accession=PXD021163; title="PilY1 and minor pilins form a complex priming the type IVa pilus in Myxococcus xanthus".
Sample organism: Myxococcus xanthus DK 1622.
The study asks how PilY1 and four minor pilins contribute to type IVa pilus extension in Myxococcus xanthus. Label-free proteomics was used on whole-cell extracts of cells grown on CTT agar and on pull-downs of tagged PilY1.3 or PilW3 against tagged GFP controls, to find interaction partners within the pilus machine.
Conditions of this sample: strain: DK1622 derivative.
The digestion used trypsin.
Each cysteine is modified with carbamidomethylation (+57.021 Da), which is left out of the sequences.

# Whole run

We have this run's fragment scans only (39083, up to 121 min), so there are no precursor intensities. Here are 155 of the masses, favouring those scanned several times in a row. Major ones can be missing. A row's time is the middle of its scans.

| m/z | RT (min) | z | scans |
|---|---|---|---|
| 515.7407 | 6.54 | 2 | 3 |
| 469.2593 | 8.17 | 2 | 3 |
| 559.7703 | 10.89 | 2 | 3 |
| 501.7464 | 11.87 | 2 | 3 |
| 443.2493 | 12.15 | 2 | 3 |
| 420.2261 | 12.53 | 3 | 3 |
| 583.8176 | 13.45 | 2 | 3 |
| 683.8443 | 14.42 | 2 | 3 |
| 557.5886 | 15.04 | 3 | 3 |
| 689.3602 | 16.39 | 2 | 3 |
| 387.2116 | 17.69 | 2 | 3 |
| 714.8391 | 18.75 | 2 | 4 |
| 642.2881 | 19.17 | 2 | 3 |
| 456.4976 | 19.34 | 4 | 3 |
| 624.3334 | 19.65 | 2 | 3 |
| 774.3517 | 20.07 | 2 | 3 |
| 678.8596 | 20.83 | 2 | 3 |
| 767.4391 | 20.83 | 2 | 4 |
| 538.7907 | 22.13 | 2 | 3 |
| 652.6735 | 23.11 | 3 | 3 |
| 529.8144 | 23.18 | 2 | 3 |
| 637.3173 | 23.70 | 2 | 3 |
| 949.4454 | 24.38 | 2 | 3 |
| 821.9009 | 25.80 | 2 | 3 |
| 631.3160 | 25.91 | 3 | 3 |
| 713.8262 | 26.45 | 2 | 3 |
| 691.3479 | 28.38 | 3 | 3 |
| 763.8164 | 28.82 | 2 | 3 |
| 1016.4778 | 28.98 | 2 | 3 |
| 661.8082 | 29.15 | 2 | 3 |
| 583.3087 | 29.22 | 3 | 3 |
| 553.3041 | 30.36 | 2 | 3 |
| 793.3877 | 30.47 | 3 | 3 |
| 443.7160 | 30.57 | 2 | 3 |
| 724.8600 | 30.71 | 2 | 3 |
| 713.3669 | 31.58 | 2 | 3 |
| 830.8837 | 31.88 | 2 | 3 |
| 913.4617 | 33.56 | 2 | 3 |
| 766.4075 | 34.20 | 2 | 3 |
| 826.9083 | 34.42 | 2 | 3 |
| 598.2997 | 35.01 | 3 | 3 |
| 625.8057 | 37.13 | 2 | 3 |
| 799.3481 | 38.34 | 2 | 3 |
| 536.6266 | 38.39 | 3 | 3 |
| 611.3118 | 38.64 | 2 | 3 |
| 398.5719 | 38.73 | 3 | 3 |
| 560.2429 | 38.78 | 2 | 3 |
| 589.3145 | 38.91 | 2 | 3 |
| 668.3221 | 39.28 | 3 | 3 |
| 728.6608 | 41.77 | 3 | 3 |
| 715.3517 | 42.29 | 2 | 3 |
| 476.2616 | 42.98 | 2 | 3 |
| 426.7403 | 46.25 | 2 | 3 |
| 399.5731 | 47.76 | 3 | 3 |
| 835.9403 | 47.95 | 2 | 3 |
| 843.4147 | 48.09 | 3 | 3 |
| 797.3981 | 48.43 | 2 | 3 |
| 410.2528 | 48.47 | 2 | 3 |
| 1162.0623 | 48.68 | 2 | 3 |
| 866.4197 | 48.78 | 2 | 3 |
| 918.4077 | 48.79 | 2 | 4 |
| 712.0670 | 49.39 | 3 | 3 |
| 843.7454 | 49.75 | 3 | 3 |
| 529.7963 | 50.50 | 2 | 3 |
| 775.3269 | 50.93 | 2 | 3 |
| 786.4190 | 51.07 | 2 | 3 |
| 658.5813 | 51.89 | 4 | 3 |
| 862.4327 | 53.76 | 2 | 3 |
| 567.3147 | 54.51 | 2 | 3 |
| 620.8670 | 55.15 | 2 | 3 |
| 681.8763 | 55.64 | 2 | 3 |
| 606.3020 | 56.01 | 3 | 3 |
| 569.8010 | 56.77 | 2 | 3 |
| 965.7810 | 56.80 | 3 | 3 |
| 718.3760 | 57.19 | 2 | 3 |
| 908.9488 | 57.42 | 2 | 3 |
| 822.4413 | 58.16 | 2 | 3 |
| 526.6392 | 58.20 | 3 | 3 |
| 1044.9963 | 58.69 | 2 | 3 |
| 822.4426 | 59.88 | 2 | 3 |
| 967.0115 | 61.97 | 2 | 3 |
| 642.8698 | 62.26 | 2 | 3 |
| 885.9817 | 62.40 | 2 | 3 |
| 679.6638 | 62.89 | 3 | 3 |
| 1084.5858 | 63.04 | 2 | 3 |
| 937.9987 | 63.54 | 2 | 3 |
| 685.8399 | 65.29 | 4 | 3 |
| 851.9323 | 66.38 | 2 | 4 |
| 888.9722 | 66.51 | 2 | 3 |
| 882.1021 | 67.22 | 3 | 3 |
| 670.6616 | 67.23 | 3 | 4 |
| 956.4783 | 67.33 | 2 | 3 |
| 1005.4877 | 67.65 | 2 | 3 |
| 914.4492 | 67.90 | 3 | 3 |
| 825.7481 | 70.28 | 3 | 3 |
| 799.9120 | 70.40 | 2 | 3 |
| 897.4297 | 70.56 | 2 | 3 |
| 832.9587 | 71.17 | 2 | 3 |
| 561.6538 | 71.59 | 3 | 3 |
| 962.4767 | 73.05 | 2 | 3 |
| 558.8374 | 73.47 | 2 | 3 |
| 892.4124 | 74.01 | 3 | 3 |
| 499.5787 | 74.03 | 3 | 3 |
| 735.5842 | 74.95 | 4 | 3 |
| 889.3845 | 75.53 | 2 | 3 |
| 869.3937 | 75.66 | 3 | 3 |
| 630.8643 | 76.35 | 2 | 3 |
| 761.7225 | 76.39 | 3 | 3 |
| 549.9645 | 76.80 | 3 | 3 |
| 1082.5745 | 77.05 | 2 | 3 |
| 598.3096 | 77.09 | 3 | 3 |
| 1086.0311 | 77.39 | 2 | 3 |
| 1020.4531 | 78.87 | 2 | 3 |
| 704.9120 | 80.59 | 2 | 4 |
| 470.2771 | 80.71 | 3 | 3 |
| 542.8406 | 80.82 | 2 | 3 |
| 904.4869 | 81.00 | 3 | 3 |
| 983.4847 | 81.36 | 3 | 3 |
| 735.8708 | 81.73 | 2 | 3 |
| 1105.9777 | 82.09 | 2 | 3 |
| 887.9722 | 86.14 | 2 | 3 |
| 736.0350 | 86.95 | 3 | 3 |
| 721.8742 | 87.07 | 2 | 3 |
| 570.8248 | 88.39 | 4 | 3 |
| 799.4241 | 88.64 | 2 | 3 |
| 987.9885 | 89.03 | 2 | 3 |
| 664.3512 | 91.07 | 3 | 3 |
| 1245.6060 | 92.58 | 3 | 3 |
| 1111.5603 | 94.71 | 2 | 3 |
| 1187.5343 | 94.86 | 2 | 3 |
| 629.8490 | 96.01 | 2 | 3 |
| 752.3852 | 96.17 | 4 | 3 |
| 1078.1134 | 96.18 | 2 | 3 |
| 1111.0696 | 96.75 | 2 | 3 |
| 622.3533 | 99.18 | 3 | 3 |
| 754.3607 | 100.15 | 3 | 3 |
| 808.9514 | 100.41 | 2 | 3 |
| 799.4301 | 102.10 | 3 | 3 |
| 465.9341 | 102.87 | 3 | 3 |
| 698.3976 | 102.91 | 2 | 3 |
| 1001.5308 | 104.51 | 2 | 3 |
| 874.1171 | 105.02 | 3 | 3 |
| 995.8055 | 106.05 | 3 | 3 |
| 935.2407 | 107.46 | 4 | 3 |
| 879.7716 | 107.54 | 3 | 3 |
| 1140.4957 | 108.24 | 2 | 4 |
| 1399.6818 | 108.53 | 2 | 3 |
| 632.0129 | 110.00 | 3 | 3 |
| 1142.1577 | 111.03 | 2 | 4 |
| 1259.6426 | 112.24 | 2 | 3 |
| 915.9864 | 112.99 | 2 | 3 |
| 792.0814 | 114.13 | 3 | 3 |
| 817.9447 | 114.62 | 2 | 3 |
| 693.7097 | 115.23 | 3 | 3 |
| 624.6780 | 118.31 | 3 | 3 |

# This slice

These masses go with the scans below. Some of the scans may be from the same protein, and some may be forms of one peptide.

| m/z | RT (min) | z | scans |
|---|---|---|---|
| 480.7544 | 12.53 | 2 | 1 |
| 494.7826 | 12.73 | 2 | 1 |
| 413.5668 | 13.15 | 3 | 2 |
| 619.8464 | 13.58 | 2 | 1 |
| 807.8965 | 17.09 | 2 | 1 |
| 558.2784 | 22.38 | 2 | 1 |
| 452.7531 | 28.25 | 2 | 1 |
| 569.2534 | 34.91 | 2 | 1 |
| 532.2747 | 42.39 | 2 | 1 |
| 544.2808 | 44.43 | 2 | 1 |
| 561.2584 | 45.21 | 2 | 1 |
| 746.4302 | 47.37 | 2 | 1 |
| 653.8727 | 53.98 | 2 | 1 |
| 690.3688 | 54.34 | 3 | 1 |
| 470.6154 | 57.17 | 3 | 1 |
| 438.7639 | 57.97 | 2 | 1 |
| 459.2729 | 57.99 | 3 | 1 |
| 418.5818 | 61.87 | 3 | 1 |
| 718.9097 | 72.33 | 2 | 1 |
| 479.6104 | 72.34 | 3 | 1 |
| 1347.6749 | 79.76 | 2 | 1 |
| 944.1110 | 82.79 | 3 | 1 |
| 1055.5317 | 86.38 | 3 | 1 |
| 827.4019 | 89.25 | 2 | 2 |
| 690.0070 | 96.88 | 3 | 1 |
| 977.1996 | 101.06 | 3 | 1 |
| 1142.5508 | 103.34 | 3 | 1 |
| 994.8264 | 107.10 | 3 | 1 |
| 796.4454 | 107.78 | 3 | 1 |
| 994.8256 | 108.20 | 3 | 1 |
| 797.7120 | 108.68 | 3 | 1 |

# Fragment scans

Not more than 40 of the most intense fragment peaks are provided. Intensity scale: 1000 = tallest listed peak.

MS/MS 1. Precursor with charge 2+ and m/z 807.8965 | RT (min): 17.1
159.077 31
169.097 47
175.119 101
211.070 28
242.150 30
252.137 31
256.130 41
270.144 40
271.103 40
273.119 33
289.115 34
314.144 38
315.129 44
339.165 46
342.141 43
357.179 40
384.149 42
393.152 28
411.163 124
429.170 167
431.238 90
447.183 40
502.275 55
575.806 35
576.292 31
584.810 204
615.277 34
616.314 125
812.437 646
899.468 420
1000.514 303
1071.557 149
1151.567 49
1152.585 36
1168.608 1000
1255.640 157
Potential peptides:
#1 ASGGSSPATSPVNAGQAR (very high)
Protein: Serine/threonine protein kinase (MXAN_5976, Q1CZR2)
Fragment assignments: 1168.608 -> y12; 812.437 -> y8; 899.468 -> y9; 1000.514 -> y10; 584.810 -> y12++; 429.170 -> b6-H2O; 1255.640 -> y13; 1071.557 -> y11; 616.314 -> y6; 175.119 -> y1; 431.238 -> y4; 502.275 -> y5; 1151.567 -> y12-NH3; 169.097 -> int PA; 342.141 -> b5-H2O; 256.130 -> int SPA; 447.183 -> b6; 270.144 -> int PAT; 357.179 -> int SPAT; 575.806 -> y12-H2O++; 615.277 -> b8; 289.115 -> int SGGS; 273.119 -> b4; 159.077 -> b2; 576.292 -> y12-NH3++; 252.137 -> int PAT-H2O

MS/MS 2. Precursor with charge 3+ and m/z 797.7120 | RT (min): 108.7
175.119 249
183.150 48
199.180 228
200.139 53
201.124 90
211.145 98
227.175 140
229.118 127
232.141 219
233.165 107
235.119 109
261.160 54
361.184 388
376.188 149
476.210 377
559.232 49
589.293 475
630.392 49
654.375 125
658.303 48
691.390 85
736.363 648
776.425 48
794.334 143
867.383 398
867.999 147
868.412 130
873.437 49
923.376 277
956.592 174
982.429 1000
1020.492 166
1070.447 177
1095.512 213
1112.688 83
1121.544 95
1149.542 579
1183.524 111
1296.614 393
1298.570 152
Potential peptides:
#1 LLPHLSEDDEFIDMFLDEGR (very high)
Protein: Serine/threonine protein kinase (MXAN_5976, Q1CZR2)
Fragment assignments: 982.429 -> y8; 736.363 -> y6; 1149.542 -> b10; 589.293 -> y5; 1296.614 -> b11; 361.184 -> y3; 476.210 -> y4; 175.119 -> y1; 199.180 -> a2; 232.141 -> y2; 1095.512 -> y9; 1020.492 -> b9; 376.188 -> int FID; 227.175 -> b2; 229.118 -> int ID; 235.119 -> int PH; 233.165 -> int FI-CO; 211.145 -> int LP; 1121.544 -> a10; 201.124 -> int LS; 261.160 -> int FI; 183.150 -> int LP-CO

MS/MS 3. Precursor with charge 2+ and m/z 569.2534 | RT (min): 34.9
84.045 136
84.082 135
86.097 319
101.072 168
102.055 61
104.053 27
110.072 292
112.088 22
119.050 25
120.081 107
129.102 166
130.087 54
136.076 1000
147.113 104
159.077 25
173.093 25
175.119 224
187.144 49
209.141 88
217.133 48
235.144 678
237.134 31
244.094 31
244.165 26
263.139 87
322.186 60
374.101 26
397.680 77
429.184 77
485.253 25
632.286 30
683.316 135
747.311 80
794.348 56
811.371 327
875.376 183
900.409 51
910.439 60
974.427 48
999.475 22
Potential peptides:
#1 YVQDM(+15.99)YFR (very high)
Protein: Branched-chain-amino-acid aminotransferase (ilvE, Q1D827)
Fragment assignments: 136.076 -> immonium Y; 235.144 -> a2; 811.371 -> y6-CH4SO; 175.119 -> y1; 875.376 -> y6; 101.072 -> immonium Q; 84.045 -> immonium Q-NH3; 683.316 -> y5-CH4SO; 120.081 -> immonium F; 263.139 -> b2; 747.311 -> y5; 429.184 -> y6-H2O++; 910.439 -> y7-CH4SO; 322.186 -> y2; 974.427 -> y7; 244.094 -> int QD; 632.286 -> y4; 104.053 -> immonium M; 485.253 -> y3; 112.088 -> immonium R-NH3

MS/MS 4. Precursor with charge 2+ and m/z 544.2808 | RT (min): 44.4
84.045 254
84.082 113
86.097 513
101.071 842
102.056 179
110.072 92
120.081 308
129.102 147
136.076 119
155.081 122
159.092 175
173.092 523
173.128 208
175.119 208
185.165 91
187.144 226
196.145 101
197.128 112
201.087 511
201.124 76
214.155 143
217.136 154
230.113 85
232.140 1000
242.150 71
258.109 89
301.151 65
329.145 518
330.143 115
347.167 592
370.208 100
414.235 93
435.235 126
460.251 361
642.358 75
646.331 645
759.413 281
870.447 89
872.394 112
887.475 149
Potential peptides:
#1 AEQIWLDGR (very high)
Protein: Branched-chain-amino-acid aminotransferase (ilvE, Q1D827)
Fragment assignments: 232.140 -> y2; 101.071 -> immonium Q; 646.331 -> y5; 347.167 -> y3; 173.092 -> a2; 329.145 -> b3; 86.097 -> immonium L/I; 201.087 -> b2; 460.251 -> y4; 759.413 -> y6; 84.045 -> immonium E-H2O; 175.119 -> y1; 102.056 -> immonium E; 159.092 -> immonium W; 887.475 -> y7; 214.155 -> int QI-CO; 435.235 -> y7-H2O++; 330.143 -> y3-NH3; 258.109 -> int EQ; 870.447 -> y7-NH3; 230.113 -> int EQ-CO; 242.150 -> int QI; 301.151 -> a3

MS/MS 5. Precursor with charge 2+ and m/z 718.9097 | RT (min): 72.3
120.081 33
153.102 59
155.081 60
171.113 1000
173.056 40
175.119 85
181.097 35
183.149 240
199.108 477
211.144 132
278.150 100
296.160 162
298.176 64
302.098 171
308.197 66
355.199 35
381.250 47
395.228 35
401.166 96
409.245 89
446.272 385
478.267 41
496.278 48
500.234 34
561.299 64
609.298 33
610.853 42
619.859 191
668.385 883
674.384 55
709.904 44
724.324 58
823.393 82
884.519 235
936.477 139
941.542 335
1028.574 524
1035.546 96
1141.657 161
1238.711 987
Potential peptides:
#1 TPPLSGPILDGITR (very high)
Protein: Branched-chain-amino-acid aminotransferase (ilvE, Q1D827)
Fragment assignments: 171.113 -> a2; 1238.711 -> y12; 668.385 -> y13++; 1028.574 -> y10; 199.108 -> b2; 446.272 -> y4; 941.542 -> y9; 183.149 -> int PL-CO; 884.519 -> y8; 619.859 -> y12++; 296.160 -> b3; 1141.657 -> y11; 211.144 -> int PL; 278.150 -> b3-H2O; 409.245 -> b4; 175.119 -> y1; 308.197 -> int PPL; 298.176 -> int PLS; 561.299 -> y5; 155.081 -> int GP; 674.384 -> y6; 496.278 -> b5; 381.250 -> a4; 709.904 -> precursor-H2O++; 610.853 -> y12-H2O++; 478.267 -> b5-H2O; 173.056 -> int DG; 395.228 -> int PPLS; 181.097 -> b2-H2O; 355.199 -> int PLSG

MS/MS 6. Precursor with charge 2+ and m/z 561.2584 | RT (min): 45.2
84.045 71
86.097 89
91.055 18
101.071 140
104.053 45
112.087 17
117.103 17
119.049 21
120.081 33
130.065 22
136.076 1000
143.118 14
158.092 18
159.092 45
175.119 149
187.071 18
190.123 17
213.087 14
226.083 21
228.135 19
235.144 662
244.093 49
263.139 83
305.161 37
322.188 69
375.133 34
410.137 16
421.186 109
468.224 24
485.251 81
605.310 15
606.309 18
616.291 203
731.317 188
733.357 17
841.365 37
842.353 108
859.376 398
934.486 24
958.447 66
Compared with scan 3, this peptide measures about 15.99 Da lighter. Recurring here: that scan's b2, y1, y2 and y3. Moved by the same mass: scan 3's y4 to 616.291, y5 to 731.317, y6 to 859.376, y7 to 958.447.
Potential peptides:
#1 YVQDMYFR (very high)
Protein: Branched-chain-amino-acid aminotransferase (ilvE, Q1D827)
Fragment assignments: 136.076 -> immonium Y; 235.144 -> a2; 859.376 -> y6; 616.291 -> y4; 731.317 -> y5; 175.119 -> y1; 101.071 -> immonium Q; 421.186 -> y6-H2O++; 842.353 -> y6-NH3; 263.139 -> b2; 485.251 -> y3; 84.045 -> immonium Q-NH3; 322.188 -> y2; 958.447 -> y7; 244.093 -> int QD; 104.053 -> immonium M; 841.365 -> y6-H2O; 305.161 -> y2-NH3; 375.133 -> int QDM; 120.081 -> immonium F; 468.224 -> y3-NH3; 228.135 -> int VQ; 158.092 -> y1-NH3; 112.087 -> immonium R-NH3; 410.137 -> int DMY

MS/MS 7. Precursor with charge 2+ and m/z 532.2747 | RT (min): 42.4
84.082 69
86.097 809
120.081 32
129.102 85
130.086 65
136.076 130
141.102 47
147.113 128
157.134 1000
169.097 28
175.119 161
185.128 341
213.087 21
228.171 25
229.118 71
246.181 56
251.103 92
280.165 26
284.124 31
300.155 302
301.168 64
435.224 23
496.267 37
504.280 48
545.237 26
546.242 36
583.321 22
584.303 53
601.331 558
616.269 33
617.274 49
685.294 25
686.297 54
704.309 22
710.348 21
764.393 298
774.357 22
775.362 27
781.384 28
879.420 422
Potential peptides:
#1 AIDYPSLER (very high)
Protein: Adventurous gliding motility protein AglT (aglT, Q1D2U6)
Fragment assignments: 157.134 -> a2; 86.097 -> immonium L/I; 601.331 -> y5; 879.420 -> y7; 185.128 -> b2; 300.155 -> b3; 764.393 -> y6; 175.119 -> y1; 136.076 -> immonium Y; 229.118 -> int ID; 301.168 -> y5++; 584.303 -> y5-NH3; 504.280 -> y4; 583.321 -> y5-H2O

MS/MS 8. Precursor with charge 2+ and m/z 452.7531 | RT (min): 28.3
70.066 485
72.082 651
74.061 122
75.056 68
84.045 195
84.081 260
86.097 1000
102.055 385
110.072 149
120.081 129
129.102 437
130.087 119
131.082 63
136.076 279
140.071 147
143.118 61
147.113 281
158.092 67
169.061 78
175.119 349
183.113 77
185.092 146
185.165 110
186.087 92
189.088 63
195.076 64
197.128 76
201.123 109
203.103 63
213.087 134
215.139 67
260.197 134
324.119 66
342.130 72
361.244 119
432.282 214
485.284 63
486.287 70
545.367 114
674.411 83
Potential peptides:
#1 ETELATLK (very high)
Protein: Serine/threonine protein kinase (MXAN_5976, Q1CZR2)
Fragment assignments: 86.097 -> immonium L/I; 129.102 -> y1-H2O; 102.055 -> a1; 147.113 -> y1; 84.081 -> immonium K-NH3; 432.282 -> y4; 84.045 -> immonium E-H2O; 213.087 -> b2-H2O; 260.197 -> y2; 74.061 -> immonium T; 130.087 -> y1-NH3; 361.244 -> y3; 545.367 -> y5; 674.411 -> y6; 342.130 -> b3-H2O; 203.103 -> a2

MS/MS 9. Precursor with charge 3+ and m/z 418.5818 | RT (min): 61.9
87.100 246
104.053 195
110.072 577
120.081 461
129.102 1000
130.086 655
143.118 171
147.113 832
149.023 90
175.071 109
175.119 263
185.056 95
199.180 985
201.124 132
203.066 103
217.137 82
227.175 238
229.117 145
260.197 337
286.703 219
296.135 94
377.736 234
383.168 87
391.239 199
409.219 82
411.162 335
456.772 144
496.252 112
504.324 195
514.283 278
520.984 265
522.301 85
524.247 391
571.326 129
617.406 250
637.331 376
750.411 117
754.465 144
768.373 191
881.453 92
Potential peptides:
#1 LLDSAHIIMLK (very high)
Protein: Branched-chain-amino-acid aminotransferase (ilvE, Q1D827)
Fragment assignments: 129.102 -> y1-H2O; 199.180 -> a2; 147.113 -> y1; 130.086 -> y1-NH3; 110.072 -> immonium H; 637.331 -> b6; 260.197 -> y2; 411.162 -> int DSAH; 514.283 -> y9++; 617.406 -> y5; 227.175 -> b2; 377.736 -> y6++; 391.239 -> y3; 104.053 -> immonium M; 504.324 -> y4; 229.117 -> int LD; 754.465 -> y6; 456.772 -> y8++; 201.124 -> int LD-CO; 750.411 -> b7; 175.071 -> int DS-CO; 203.066 -> int DS; 185.056 -> int DS-H2O; 296.135 -> int SAH; 409.219 -> int SAHI

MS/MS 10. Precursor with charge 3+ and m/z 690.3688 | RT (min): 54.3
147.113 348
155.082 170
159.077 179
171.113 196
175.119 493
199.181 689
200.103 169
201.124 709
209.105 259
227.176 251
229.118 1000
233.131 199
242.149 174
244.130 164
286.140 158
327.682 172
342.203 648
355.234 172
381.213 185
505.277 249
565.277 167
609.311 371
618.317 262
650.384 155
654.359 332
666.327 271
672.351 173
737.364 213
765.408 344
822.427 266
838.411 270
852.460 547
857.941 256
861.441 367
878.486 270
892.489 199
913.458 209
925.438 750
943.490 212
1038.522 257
Potential peptides:
#1 ILQADGKN(+0.98)AAAHLDLGVAYK (high)
Protein: Adventurous gliding motility protein AglT (aglT, Q1D2U6)
Fragment assignments: 199.181 -> a2; 342.203 -> int LDL; 147.113 -> y1; 765.408 -> y7; 878.486 -> y8; 822.427 -> y16++; 857.941 -> y17++; 227.176 -> b2; 913.458 -> y18-NH3++; 381.213 -> y3; 672.351 -> y13++; 355.234 -> b3; 286.140 -> int DLG; 650.384 -> y6

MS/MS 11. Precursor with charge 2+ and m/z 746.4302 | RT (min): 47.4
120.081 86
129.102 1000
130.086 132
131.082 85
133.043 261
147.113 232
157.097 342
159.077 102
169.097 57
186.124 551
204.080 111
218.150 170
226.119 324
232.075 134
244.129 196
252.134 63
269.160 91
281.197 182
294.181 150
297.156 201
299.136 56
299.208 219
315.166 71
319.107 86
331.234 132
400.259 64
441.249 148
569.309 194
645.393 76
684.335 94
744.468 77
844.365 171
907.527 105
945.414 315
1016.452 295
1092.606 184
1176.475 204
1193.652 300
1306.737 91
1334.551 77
Potential peptides:
#1 GKITGQYVNSILAK (very high)
Protein: Branched-chain-amino-acid aminotransferase (ilvE, Q1D827)
Fragment assignments: 129.102 -> y1-H2O; 186.124 -> b2; 1193.652 -> y11; 147.113 -> y1; 299.208 -> b3; 1092.606 -> y10; 281.197 -> b3-H2O; 218.150 -> y2; 130.086 -> y1-NH3; 331.234 -> y3; 907.527 -> y8; 1306.737 -> y12; 744.468 -> y7; 645.393 -> y6; 400.259 -> b4; 169.097 -> b2-NH3
Probably mixed in: GVSACATCDGAFFK/2 at m/z 745.82, with 157.097 -> b2; 244.129 -> b3; 294.181 -> y2; 315.166 -> b4; 441.249 -> y3; 569.309 -> y5; 684.335 -> y6; 844.365 -> y7; 945.414 -> y8; 1016.452 -> y9; 1176.475 -> y10; 1334.551 -> y12

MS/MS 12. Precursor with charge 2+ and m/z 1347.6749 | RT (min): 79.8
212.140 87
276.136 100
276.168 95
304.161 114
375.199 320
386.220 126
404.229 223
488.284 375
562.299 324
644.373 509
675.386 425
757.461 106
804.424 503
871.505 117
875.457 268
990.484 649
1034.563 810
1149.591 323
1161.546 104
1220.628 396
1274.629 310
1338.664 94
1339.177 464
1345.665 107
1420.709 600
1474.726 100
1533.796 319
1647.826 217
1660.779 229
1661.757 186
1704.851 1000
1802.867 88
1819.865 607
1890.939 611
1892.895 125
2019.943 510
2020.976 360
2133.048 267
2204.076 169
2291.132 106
Potential peptides:
#1 KFQSALEADGNLAEADYNLGVLAER (very high)
Protein: Adventurous gliding motility protein AglT (aglT, Q1D2U6)
Fragment assignments: 1704.851 -> y16; 1034.563 -> y9; 990.484 -> b9; 1890.939 -> y18; 1819.865 -> y17; 1420.709 -> y13; 2019.943 -> y19; 644.373 -> y6; 804.424 -> b7; 1339.177 -> precursor-NH3++; 675.386 -> b6; 1220.628 -> y11; 488.284 -> y4; 562.299 -> b5; 1149.591 -> y10; 375.199 -> y3; 1533.796 -> y14; 1274.629 -> b12; 875.457 -> b8; 2133.048 -> y20; 1660.779 -> b16; 404.229 -> b3; 1647.826 -> y15; 2204.076 -> y21; 386.220 -> b3-H2O; 871.505 -> y8; 304.161 -> y2; 1345.665 -> b13; 2291.132 -> y22; 757.461 -> y7; 1161.546 -> b11; 276.136 -> int FQ; 1474.726 -> b14; 276.168 -> b2; 1338.664 -> precursor-H2O++; 1802.867 -> y17-NH3

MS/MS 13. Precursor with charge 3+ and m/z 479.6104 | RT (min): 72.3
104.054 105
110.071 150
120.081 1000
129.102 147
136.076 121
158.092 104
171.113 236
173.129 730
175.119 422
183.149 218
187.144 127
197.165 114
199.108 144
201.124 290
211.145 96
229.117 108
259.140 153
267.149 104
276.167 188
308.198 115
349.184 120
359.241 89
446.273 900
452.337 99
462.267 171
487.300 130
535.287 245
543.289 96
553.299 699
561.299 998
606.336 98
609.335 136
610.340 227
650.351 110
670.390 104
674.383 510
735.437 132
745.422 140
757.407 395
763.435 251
Same neutral mass as scan 5, at another charge and at about the same time. Shared peaks include that scan's b2, y1, y4, y5 and y6.
Potential peptides:
#1 TPPLSGPILDGITR (very high)
Protein: Branched-chain-amino-acid aminotransferase (ilvE, Q1D827)
Fragment assignments: 561.299 -> y5; 446.273 -> y4; 173.129 -> int LS-CO; 553.299 -> b6; 674.383 -> y6; 175.119 -> y1; 201.124 -> int LS; 763.435 -> b8; 535.287 -> b6-H2O; 171.113 -> a2; 183.149 -> int PL-CO; 276.167 -> y2; 462.267 -> y9-H2O++; 259.140 -> y2-NH3; 199.108 -> b2; 745.422 -> b8-H2O; 735.437 -> a8; 308.198 -> int PPL; 650.351 -> b7; 229.117 -> int LD; 158.092 -> y1-NH3; 211.145 -> int PL; 543.289 -> y5-H2O

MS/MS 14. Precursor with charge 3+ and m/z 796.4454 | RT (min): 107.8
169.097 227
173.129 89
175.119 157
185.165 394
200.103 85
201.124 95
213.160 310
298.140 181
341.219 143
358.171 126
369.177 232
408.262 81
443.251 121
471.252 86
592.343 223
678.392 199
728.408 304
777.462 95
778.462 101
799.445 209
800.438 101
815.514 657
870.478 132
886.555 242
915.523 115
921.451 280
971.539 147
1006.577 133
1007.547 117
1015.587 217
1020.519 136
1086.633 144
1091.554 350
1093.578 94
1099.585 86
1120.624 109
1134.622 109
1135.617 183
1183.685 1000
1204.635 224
Potential peptides:
#1 KYIAMAGGEVALPAEAPVFALLR (high)
Protein: Adventurous gliding motility protein AglT (aglT, Q1D2U6)
Fragment assignments: 1183.685 -> y11; 815.514 -> y7; 1091.554 -> b11; 921.451 -> b9; 886.555 -> y8; 369.177 -> int PAEA; 169.097 -> int PA; 1204.635 -> b12; 592.343 -> y11++; 1015.587 -> y9; 298.140 -> int PAE; 175.119 -> y1; 1086.633 -> y10; 1020.519 -> b10; 408.262 -> y7++

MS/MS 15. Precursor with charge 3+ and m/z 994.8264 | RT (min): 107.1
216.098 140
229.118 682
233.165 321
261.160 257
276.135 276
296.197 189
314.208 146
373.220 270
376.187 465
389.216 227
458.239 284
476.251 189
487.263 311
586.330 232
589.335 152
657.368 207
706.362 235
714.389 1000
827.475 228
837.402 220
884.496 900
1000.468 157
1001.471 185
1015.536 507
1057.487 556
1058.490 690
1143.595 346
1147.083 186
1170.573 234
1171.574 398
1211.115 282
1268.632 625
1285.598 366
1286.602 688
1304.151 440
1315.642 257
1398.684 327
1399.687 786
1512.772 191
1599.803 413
Potential peptides:
#1 DLFAN(+0.98)GAYLRPVAFMGDGAMGLGAVNPTR (very high)
Protein: Branched-chain-amino-acid aminotransferase (ilvE, Q1D827)
Fragment assignments: 714.389 -> y7; 884.496 -> y9; 229.118 -> b2; 1268.632 -> y25++; 1015.536 -> y10; 376.187 -> b3; 1304.151 -> y26++; 1143.595 -> y12; 233.165 -> int LF-CO; 487.263 -> y4; 1211.115 -> y24++; 373.220 -> y3; 1315.642 -> y14; 261.160 -> int LF; 586.330 -> y5; 827.475 -> y8; 657.368 -> y6; 1147.083 -> y22++

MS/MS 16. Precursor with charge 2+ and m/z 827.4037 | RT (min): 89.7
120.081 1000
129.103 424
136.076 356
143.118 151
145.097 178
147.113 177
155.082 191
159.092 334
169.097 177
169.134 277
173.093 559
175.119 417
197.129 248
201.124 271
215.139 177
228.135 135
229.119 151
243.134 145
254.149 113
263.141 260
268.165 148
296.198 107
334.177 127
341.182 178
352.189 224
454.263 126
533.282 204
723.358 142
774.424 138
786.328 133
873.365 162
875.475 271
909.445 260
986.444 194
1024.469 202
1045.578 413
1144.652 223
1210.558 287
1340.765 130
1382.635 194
Potential peptides:
#1 TAVTAWDWGAYLGDK (very high)
Protein: Branched-chain-amino-acid aminotransferase (ilvE, Q1D827)
Fragment assignments: 173.093 -> b2; 129.103 -> y1-H2O; 136.076 -> immonium Y; 159.092 -> immonium W; 1210.558 -> y10; 909.445 -> y8; 1024.469 -> y9; 1382.635 -> y12; 155.082 -> b2-H2O; 145.097 -> a2; 147.113 -> y1; 723.358 -> y7; 334.177 -> int YLG; 254.149 -> b3-H2O
Probably mixed in: IEAPVVGLTAGLPGGFR/2 at m/z 827.47, with 175.119 -> y1; 243.134 -> b2; 533.282 -> y5; 774.424 -> y8; 875.475 -> y9; 1045.578 -> y11; 1144.652 -> y12; 1340.765 -> y14

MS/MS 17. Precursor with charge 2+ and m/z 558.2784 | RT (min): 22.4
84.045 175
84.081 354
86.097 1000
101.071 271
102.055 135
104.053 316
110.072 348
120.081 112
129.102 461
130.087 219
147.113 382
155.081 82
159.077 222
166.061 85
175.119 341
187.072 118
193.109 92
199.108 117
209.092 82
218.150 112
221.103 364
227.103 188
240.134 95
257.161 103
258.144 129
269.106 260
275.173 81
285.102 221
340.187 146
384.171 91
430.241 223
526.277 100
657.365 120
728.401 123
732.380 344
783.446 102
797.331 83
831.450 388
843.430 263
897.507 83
Potential peptides:
#1 M(+15.99)HVNVNMVR (high)
Protein: Branched-chain-amino-acid aminotransferase (ilvE, Q1D827)
Fragment assignments: 831.450 -> y7; 221.103 -> b2-CH4SO; 110.072 -> immonium H; 732.380 -> y6; 175.119 -> y1; 104.053 -> immonium M; 285.102 -> b2; 257.161 -> y2-NH3; 526.277 -> precursor-CH4SO++; 384.171 -> b3
Probably mixed in: ASIDAVQPGTR/2 at m/z 557.80, with 159.077 -> b2; 430.241 -> y4; 657.365 -> y6; 728.401 -> y7; 843.430 -> y8

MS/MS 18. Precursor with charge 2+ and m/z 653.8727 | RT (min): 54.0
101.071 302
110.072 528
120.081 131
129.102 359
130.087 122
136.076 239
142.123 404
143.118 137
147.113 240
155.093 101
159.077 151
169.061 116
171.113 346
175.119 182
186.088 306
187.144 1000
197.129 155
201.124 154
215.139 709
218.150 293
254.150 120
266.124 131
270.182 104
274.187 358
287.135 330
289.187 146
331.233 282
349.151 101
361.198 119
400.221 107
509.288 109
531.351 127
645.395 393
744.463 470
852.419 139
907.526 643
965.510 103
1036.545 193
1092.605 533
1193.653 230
Compared with scan 11, the neutral mass is about 185.12 Da lighter. The peaks in common include that scan's y1, y2, y3, y6, y7, y8, y10 and y11. Moved by the same mass: that scan's b4 to 215.139 (b2 here).
Potential peptides:
#1 ITGQYVNSILAK (very high)
Protein: Branched-chain-amino-acid aminotransferase (ilvE, Q1D827)
Fragment assignments: 187.144 -> a2; 215.139 -> b2; 907.526 -> y8; 1092.605 -> y10; 744.463 -> y7; 645.395 -> y6; 129.102 -> y1-H2O; 287.135 -> int TGQ; 186.088 -> int GQ; 101.071 -> immonium Q; 218.150 -> y2; 331.233 -> y3; 147.113 -> y1; 136.076 -> immonium Y; 1193.653 -> y11; 197.129 -> b2-H2O; 201.124 -> y2-NH3; 159.077 -> int TG; 531.351 -> y5; 130.087 -> y1-NH3; 254.150 -> b3-H2O; 509.288 -> y9-H2O++; 400.221 -> b4; 349.151 -> int GQY

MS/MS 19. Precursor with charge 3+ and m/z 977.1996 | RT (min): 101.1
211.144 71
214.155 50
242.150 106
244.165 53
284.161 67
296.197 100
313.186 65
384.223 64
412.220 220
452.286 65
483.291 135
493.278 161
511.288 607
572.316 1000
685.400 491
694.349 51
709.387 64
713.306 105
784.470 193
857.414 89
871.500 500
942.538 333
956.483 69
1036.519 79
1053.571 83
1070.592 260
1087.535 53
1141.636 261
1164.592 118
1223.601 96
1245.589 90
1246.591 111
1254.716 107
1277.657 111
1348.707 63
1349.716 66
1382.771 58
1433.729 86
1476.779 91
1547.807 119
Potential peptides: none found

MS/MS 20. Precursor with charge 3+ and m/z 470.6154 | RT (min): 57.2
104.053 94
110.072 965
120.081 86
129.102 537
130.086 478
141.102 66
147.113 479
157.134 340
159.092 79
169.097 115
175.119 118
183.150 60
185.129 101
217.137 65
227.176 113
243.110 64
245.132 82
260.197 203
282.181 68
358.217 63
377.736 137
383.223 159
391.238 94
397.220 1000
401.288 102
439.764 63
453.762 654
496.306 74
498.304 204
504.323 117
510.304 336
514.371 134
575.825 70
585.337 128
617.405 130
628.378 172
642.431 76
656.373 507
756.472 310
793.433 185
Against scan 9, the neutral mass is about 156.10 Da heavier. Recurring here: that scan's y1, y2, y3, y4, y5 and y6++. Moved by the same mass: scan 9's b6 to 793.433 (b7 here).
Potential peptides:
#1 RLLDSAHIIMLK (very high)
Protein: Branched-chain-amino-acid aminotransferase (ilvE, Q1D827)
Fragment assignments: 397.220 -> b7++; 110.072 -> immonium H; 453.762 -> b8++; 129.102 -> y1-H2O; 656.373 -> b6; 147.113 -> y1; 130.086 -> y1-NH3; 510.304 -> b9++; 498.304 -> b4; 260.197 -> y2; 793.433 -> b7; 628.378 -> a6; 377.736 -> y6++; 617.405 -> y5; 585.337 -> b5; 504.323 -> y4; 227.176 -> int LL; 104.053 -> immonium M; 391.238 -> y3; 245.132 -> int IM; 575.825 -> b10++; 217.137 -> int IM-CO; 358.217 -> int IIM

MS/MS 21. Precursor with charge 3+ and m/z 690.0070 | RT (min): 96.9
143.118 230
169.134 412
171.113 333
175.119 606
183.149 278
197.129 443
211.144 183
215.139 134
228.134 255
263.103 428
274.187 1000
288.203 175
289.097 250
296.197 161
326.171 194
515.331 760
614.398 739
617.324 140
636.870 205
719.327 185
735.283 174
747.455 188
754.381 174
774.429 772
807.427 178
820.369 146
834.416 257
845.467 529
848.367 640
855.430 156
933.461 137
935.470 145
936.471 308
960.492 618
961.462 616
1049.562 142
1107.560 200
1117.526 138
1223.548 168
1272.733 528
Potential peptides:
#1 IPYTEDELFDACVNLLR (very high)
Protein: Branched-chain-amino-acid aminotransferase (ilvE, Q1D827)
Fragment assignments: 774.429 -> y6; 515.331 -> y4; 614.398 -> y5; 848.367 -> b7; 960.492 -> y8; 175.119 -> y1; 845.467 -> y7; 263.103 -> int FD; 183.149 -> a2; 228.134 -> int NL; 1107.560 -> y9; 719.327 -> b6; 211.144 -> b2; 288.203 -> y2; 735.283 -> int PYTEDE; 1223.548 -> b10; 820.369 -> a7

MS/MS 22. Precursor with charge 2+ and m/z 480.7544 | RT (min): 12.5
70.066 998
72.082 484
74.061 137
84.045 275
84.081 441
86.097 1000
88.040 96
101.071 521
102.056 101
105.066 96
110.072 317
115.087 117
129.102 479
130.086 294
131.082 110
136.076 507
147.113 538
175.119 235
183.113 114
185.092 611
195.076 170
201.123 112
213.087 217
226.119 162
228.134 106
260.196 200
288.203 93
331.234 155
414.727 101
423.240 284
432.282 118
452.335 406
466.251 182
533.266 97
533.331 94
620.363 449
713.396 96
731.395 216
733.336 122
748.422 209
Potential peptides:
#1 DPQSTTALK (very high)
Protein: Adventurous gliding motility protein AglT (aglT, Q1D2U6)
Fragment assignments: 86.097 -> immonium L/I; 70.066 -> immonium P; 185.092 -> a2; 147.113 -> y1; 101.071 -> immonium Q; 129.102 -> y1-H2O; 620.363 -> y6; 84.081 -> immonium K-NH3; 130.086 -> y1-NH3; 423.240 -> y8++; 84.045 -> immonium Q-NH3; 213.087 -> b2; 731.395 -> y7-NH3; 748.422 -> y7; 260.196 -> y2; 195.076 -> b2-H2O; 226.119 -> int PQ; 331.234 -> y3; 74.061 -> immonium T; 432.282 -> y4; 414.727 -> y8-NH3++; 88.040 -> a1; 533.331 -> y5

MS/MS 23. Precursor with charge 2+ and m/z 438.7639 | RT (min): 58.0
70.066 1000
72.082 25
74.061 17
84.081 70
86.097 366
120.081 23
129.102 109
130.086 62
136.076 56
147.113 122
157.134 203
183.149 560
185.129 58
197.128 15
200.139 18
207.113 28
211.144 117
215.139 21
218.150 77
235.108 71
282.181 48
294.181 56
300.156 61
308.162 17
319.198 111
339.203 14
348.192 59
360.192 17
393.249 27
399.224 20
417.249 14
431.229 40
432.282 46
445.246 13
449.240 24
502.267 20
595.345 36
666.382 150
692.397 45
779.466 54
Potential peptides:
#1 ALDAIVFK (very high)
Protein: Serine/threonine protein kinase (MXAN_5976, Q1CZR2)
Fragment assignments: 86.097 -> immonium L/I; 157.134 -> a2; 147.113 -> y1; 129.102 -> y1-H2O; 84.081 -> immonium K-NH3; 130.086 -> y1-NH3; 300.156 -> b3; 185.129 -> b2; 294.181 -> y2; 692.397 -> y6; 393.249 -> y3; 72.082 -> immonium V; 120.081 -> immonium F; 399.224 -> int DAIV

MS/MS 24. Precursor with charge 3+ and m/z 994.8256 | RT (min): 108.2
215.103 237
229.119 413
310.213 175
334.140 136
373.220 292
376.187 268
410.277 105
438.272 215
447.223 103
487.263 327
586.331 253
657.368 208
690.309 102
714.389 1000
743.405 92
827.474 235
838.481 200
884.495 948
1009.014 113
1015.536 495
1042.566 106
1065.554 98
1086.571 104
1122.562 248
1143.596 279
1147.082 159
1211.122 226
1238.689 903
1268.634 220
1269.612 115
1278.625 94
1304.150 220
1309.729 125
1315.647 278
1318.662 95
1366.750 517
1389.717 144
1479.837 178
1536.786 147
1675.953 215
The same precursor as scan 15. Shared peaks include scan 15's y9, y10, y12, y14, y22++, y24++, y25++ and y26++.
Potential peptides:
#1 DLFAN(+0.98)GAYLRPVAFMGDGAMGLGAVNPTR (very high)
Protein: Branched-chain-amino-acid aminotransferase (ilvE, Q1D827)
Fragment assignments: 714.389 -> y7; 884.495 -> y9; 1015.536 -> y10; 229.119 -> b2; 487.263 -> y4; 373.220 -> y3; 1143.596 -> y12; 1315.647 -> y14; 376.187 -> b3; 586.331 -> y5; 1122.562 -> b10; 827.474 -> y8; 1211.122 -> y24++; 1304.150 -> y26++; 1268.634 -> y25++; 657.368 -> y6; 1147.082 -> y22++; 1536.786 -> b14; 1389.717 -> b13; 334.140 -> int FAN(+0.98); 1009.014 -> y20++; 1086.571 -> y11; 447.223 -> b4; 690.309 -> b7; 1065.554 -> y21++

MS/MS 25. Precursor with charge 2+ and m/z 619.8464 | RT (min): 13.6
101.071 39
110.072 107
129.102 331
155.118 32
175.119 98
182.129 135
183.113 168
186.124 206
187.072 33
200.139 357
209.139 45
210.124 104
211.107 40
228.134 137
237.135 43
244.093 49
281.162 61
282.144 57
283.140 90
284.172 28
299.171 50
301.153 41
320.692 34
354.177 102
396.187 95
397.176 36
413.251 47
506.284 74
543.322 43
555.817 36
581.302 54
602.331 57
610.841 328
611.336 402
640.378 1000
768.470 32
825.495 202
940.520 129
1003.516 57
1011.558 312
Potential peptides:
#1 QVADGKPGPITR (very high)
Protein: Branched-chain-amino-acid aminotransferase (ilvE, Q1D827)
Fragment assignments: 640.378 -> y6; 611.336 -> precursor-NH3++; 200.139 -> a2; 610.841 -> precursor-H2O++; 1011.558 -> y10; 186.124 -> int GK; 825.495 -> y8; 228.134 -> b2; 940.520 -> y9; 210.124 -> b2-H2O; 175.119 -> y1; 396.187 -> b4-H2O; 506.284 -> y10++; 281.162 -> b3-H2O; 282.144 -> b3-NH3; 581.302 -> b6-H2O; 299.171 -> b3; 244.093 -> int ADG; 413.251 -> y8++; 543.322 -> y5; 301.153 -> int DGK; 211.107 -> b2-NH3; 101.071 -> a1; 397.176 -> b4-NH3; 555.817 -> y11++; 320.692 -> y6++; 187.072 -> int AD; 768.470 -> y7

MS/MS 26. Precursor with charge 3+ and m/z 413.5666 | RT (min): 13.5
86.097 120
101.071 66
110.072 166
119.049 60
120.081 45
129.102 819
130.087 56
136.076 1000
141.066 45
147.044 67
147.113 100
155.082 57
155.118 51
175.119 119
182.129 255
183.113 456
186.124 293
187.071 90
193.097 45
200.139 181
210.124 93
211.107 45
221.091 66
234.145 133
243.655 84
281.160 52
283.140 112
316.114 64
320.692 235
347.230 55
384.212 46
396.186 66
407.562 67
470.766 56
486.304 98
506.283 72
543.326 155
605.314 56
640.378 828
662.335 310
Same neutral mass as scan 25, at another charge and at about the same time. Recurring here: that scan's y1, y5, y6, y6++ and y10++.
Potential peptides:
#1 QVADGKPGPITR (very high)
Protein: Branched-chain-amino-acid aminotransferase (ilvE, Q1D827)
Fragment assignments: 640.378 -> y6; 186.124 -> y3-H2O++; 320.692 -> y6++; 200.139 -> a2; 543.326 -> y5; 86.097 -> immonium L/I; 175.119 -> y1; 486.304 -> y4; 210.124 -> b2-H2O; 243.655 -> y4++; 506.283 -> y10++; 407.562 -> precursor-H2O+++; 101.071 -> a1; 396.186 -> b4-H2O; 470.766 -> y9++; 281.160 -> b3-H2O; 211.107 -> b2-NH3

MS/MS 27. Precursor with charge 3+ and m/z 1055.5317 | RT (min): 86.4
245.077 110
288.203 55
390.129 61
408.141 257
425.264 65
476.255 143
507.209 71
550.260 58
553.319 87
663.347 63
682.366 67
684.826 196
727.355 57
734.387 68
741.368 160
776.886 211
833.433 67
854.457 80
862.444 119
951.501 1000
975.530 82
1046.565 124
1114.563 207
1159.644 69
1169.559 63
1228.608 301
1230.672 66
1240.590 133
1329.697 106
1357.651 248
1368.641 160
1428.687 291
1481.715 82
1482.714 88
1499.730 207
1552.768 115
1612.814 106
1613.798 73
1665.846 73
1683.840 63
Potential peptides:
#1 EDYVPSHVELAQLALAAENYPTAEQHLR (very high)
Protein: Adventurous gliding motility protein AglT (aglT, Q1D2U6)
Fragment assignments: 951.501 -> y8; 1228.608 -> y10; 1428.687 -> y12; 408.141 -> b3; 1357.651 -> y11; 776.886 -> b14++; 1499.730 -> y13; 1114.563 -> y9; 684.826 -> b12++; 1368.641 -> b12; 741.368 -> b13++; 476.255 -> y8++; 1240.590 -> b11; 1552.768 -> b14; 245.077 -> b2; 1612.814 -> y14; 1329.697 -> y24++; 1482.714 -> y13-NH3; 553.319 -> y4; 1481.715 -> b13; 854.457 -> y7; 1665.846 -> b15; 507.209 -> b4; 682.366 -> y5; 833.433 -> b15++; 425.264 -> y3; 663.347 -> int PSHVEL; 1169.559 -> b10; 1683.840 -> y15; 390.129 -> b3-H2O; 550.260 -> int PSHVE; 288.203 -> y2

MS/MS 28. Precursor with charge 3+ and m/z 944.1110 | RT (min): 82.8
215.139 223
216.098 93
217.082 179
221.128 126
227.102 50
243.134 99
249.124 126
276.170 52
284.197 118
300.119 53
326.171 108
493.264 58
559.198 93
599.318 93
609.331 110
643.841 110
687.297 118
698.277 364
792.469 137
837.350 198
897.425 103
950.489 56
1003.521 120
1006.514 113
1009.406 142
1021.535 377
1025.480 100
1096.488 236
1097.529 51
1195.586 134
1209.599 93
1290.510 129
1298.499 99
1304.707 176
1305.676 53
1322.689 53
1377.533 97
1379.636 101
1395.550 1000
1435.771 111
Potential peptides: unassigned

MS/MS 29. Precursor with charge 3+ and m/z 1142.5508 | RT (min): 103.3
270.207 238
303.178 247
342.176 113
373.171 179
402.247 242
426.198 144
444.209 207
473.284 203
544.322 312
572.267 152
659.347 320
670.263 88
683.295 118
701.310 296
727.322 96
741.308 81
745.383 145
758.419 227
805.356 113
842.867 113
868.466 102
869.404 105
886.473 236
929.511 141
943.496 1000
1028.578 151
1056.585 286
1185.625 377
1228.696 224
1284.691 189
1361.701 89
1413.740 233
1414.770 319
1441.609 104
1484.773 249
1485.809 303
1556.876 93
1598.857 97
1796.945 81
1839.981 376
Potential peptides: none found

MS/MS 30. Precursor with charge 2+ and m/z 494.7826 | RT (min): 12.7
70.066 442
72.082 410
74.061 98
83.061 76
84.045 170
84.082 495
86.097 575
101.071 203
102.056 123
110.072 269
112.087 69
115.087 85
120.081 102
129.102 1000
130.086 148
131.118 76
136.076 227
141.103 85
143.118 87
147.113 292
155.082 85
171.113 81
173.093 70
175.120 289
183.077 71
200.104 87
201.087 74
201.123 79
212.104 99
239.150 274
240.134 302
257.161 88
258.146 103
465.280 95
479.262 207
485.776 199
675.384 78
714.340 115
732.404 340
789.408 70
Potential peptides:
#1 QKGPVGFQK (very high)
Protein: Serine/threonine protein kinase (MXAN_5976, Q1CZR2)
Fragment assignments: 129.102 -> y1-H2O; 84.082 -> immonium K-NH3; 70.066 -> immonium P; 72.082 -> immonium V; 732.404 -> y7; 240.134 -> y4++; 147.113 -> y1; 239.150 -> b2-H2O; 479.262 -> y4; 101.071 -> a1; 485.776 -> precursor-H2O++; 84.045 -> immonium Q-NH3; 130.086 -> y1-NH3; 258.146 -> y2-NH3; 120.081 -> immonium F; 257.161 -> b2; 155.082 -> int GP; 675.384 -> y6

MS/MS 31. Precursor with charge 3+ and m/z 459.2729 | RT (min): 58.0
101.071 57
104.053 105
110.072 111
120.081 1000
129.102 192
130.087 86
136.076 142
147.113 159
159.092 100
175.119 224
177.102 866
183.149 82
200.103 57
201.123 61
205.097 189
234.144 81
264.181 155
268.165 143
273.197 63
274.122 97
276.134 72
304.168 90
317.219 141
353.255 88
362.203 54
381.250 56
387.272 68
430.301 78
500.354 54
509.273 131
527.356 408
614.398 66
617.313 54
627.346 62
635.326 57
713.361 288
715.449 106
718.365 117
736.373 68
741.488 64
Potential peptides:
#1 AQQHGITIPLGLK (very high)
Protein: Serine/threonine protein kinase (MXAN_5976, Q1CZR2)
Fragment assignments: 527.356 -> y5; 129.102 -> y1-H2O; 147.113 -> y1; 264.181 -> y5++; 268.165 -> int PLG; 317.219 -> y3; 718.365 -> b7-H2O; 110.072 -> immonium H; 130.087 -> y1-NH3; 430.301 -> y4; 736.373 -> b7; 741.488 -> y7; 635.326 -> b6; 200.103 -> b2; 101.071 -> immonium Q; 381.250 -> int IPLG; 617.313 -> b6-H2O

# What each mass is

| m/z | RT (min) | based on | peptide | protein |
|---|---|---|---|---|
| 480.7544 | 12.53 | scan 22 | DPQSTTALK | aglT |
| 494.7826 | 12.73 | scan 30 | QKGPVGFQK | Serine/threonine protein kinase (Q1CZR2) |
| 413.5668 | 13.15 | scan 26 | QVADGKPGPITR | ilvE |
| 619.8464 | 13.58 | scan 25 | QVADGKPGPITR | ilvE |
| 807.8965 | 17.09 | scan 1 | ASGGSSPATSPVNAGQAR | Serine/threonine protein kinase (Q1CZR2) |
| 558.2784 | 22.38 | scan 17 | M(+15.99)HVNVNMVR | ilvE |
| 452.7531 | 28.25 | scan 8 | ETELATLK | Serine/threonine protein kinase (Q1CZR2) |
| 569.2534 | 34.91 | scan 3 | YVQDM(+15.99)YFR | ilvE |
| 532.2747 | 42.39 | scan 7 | AIDYPSLER | aglT |
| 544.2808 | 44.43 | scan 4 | AEQIWLDGR | ilvE |
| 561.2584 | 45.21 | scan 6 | YVQDMYFR | ilvE |
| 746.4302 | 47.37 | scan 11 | GKITGQYVNSILAK | ilvE |
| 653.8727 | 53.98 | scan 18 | ITGQYVNSILAK | ilvE |
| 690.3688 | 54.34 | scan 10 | ILQADGKN(+0.98)AAAHLDLGVAYK | aglT |
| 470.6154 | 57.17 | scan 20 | RLLDSAHIIMLK | ilvE |
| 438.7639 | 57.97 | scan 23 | ALDAIVFK | Serine/threonine protein kinase (Q1CZR2) |
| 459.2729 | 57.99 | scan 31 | AQQHGITIPLGLK | Serine/threonine protein kinase (Q1CZR2) |
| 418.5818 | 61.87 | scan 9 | LLDSAHIIMLK | ilvE |
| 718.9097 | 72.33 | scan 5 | TPPLSGPILDGITR | ilvE |
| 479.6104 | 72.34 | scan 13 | TPPLSGPILDGITR | ilvE |
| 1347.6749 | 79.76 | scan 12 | KFQSALEADGNLAEADYNLGVLAER | aglT |
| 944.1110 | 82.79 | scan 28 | no label | - |
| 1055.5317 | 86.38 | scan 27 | EDYVPSHVELAQLALAAENYPTAEQHLR | aglT |
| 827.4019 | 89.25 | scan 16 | TAVTAWDWGAYLGDK | ilvE |
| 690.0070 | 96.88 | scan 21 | IPYTEDELFDACVNLLR | ilvE |
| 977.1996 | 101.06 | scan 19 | no label | - |
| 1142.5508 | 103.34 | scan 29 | no label | - |
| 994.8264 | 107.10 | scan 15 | DLFAN(+0.98)GAYLRPVAFMGDGAMGLGAVNPTR | ilvE |
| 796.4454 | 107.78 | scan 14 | KYIAMAGGEVALPAEAPVFALLR | aglT |
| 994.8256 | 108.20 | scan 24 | DLFAN(+0.98)GAYLRPVAFMGDGAMGLGAVNPTR | ilvE |
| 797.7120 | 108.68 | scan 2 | LLPHLSEDDEFIDMFLDEGR | Serine/threonine protein kinase (Q1CZR2) |

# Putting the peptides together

- Scans 1, 2, 8, 23, 30 and 31: 6 peptides of Serine/threonine protein kinase (MXAN_5976, Q1CZR2). These scans cover residues 38-46, 53-72, 114-126, 236-243, 263-270 and 349-366 of its 401 residues.
- Scans 3, 4, 5, 6, 9, 11, 13, 15, 16, 17, 18, 20, 21, 24, 25 and 26: 12 peptides of Branched-chain-amino-acid aminotransferase (ilvE, Q1D827). These scans cover residues 11-19, 66-94, 98-141, 157-179, 218-231 and 280-299 of its 315 residues.
- Scans 7, 10, 12, 14, 22 and 27: 6 peptides of Adventurous gliding motility protein AglT (aglT, Q1D2U6). These scans cover residues 73-106, 192-200, 261-288, 290-309 and 358-380 of its 478 residues.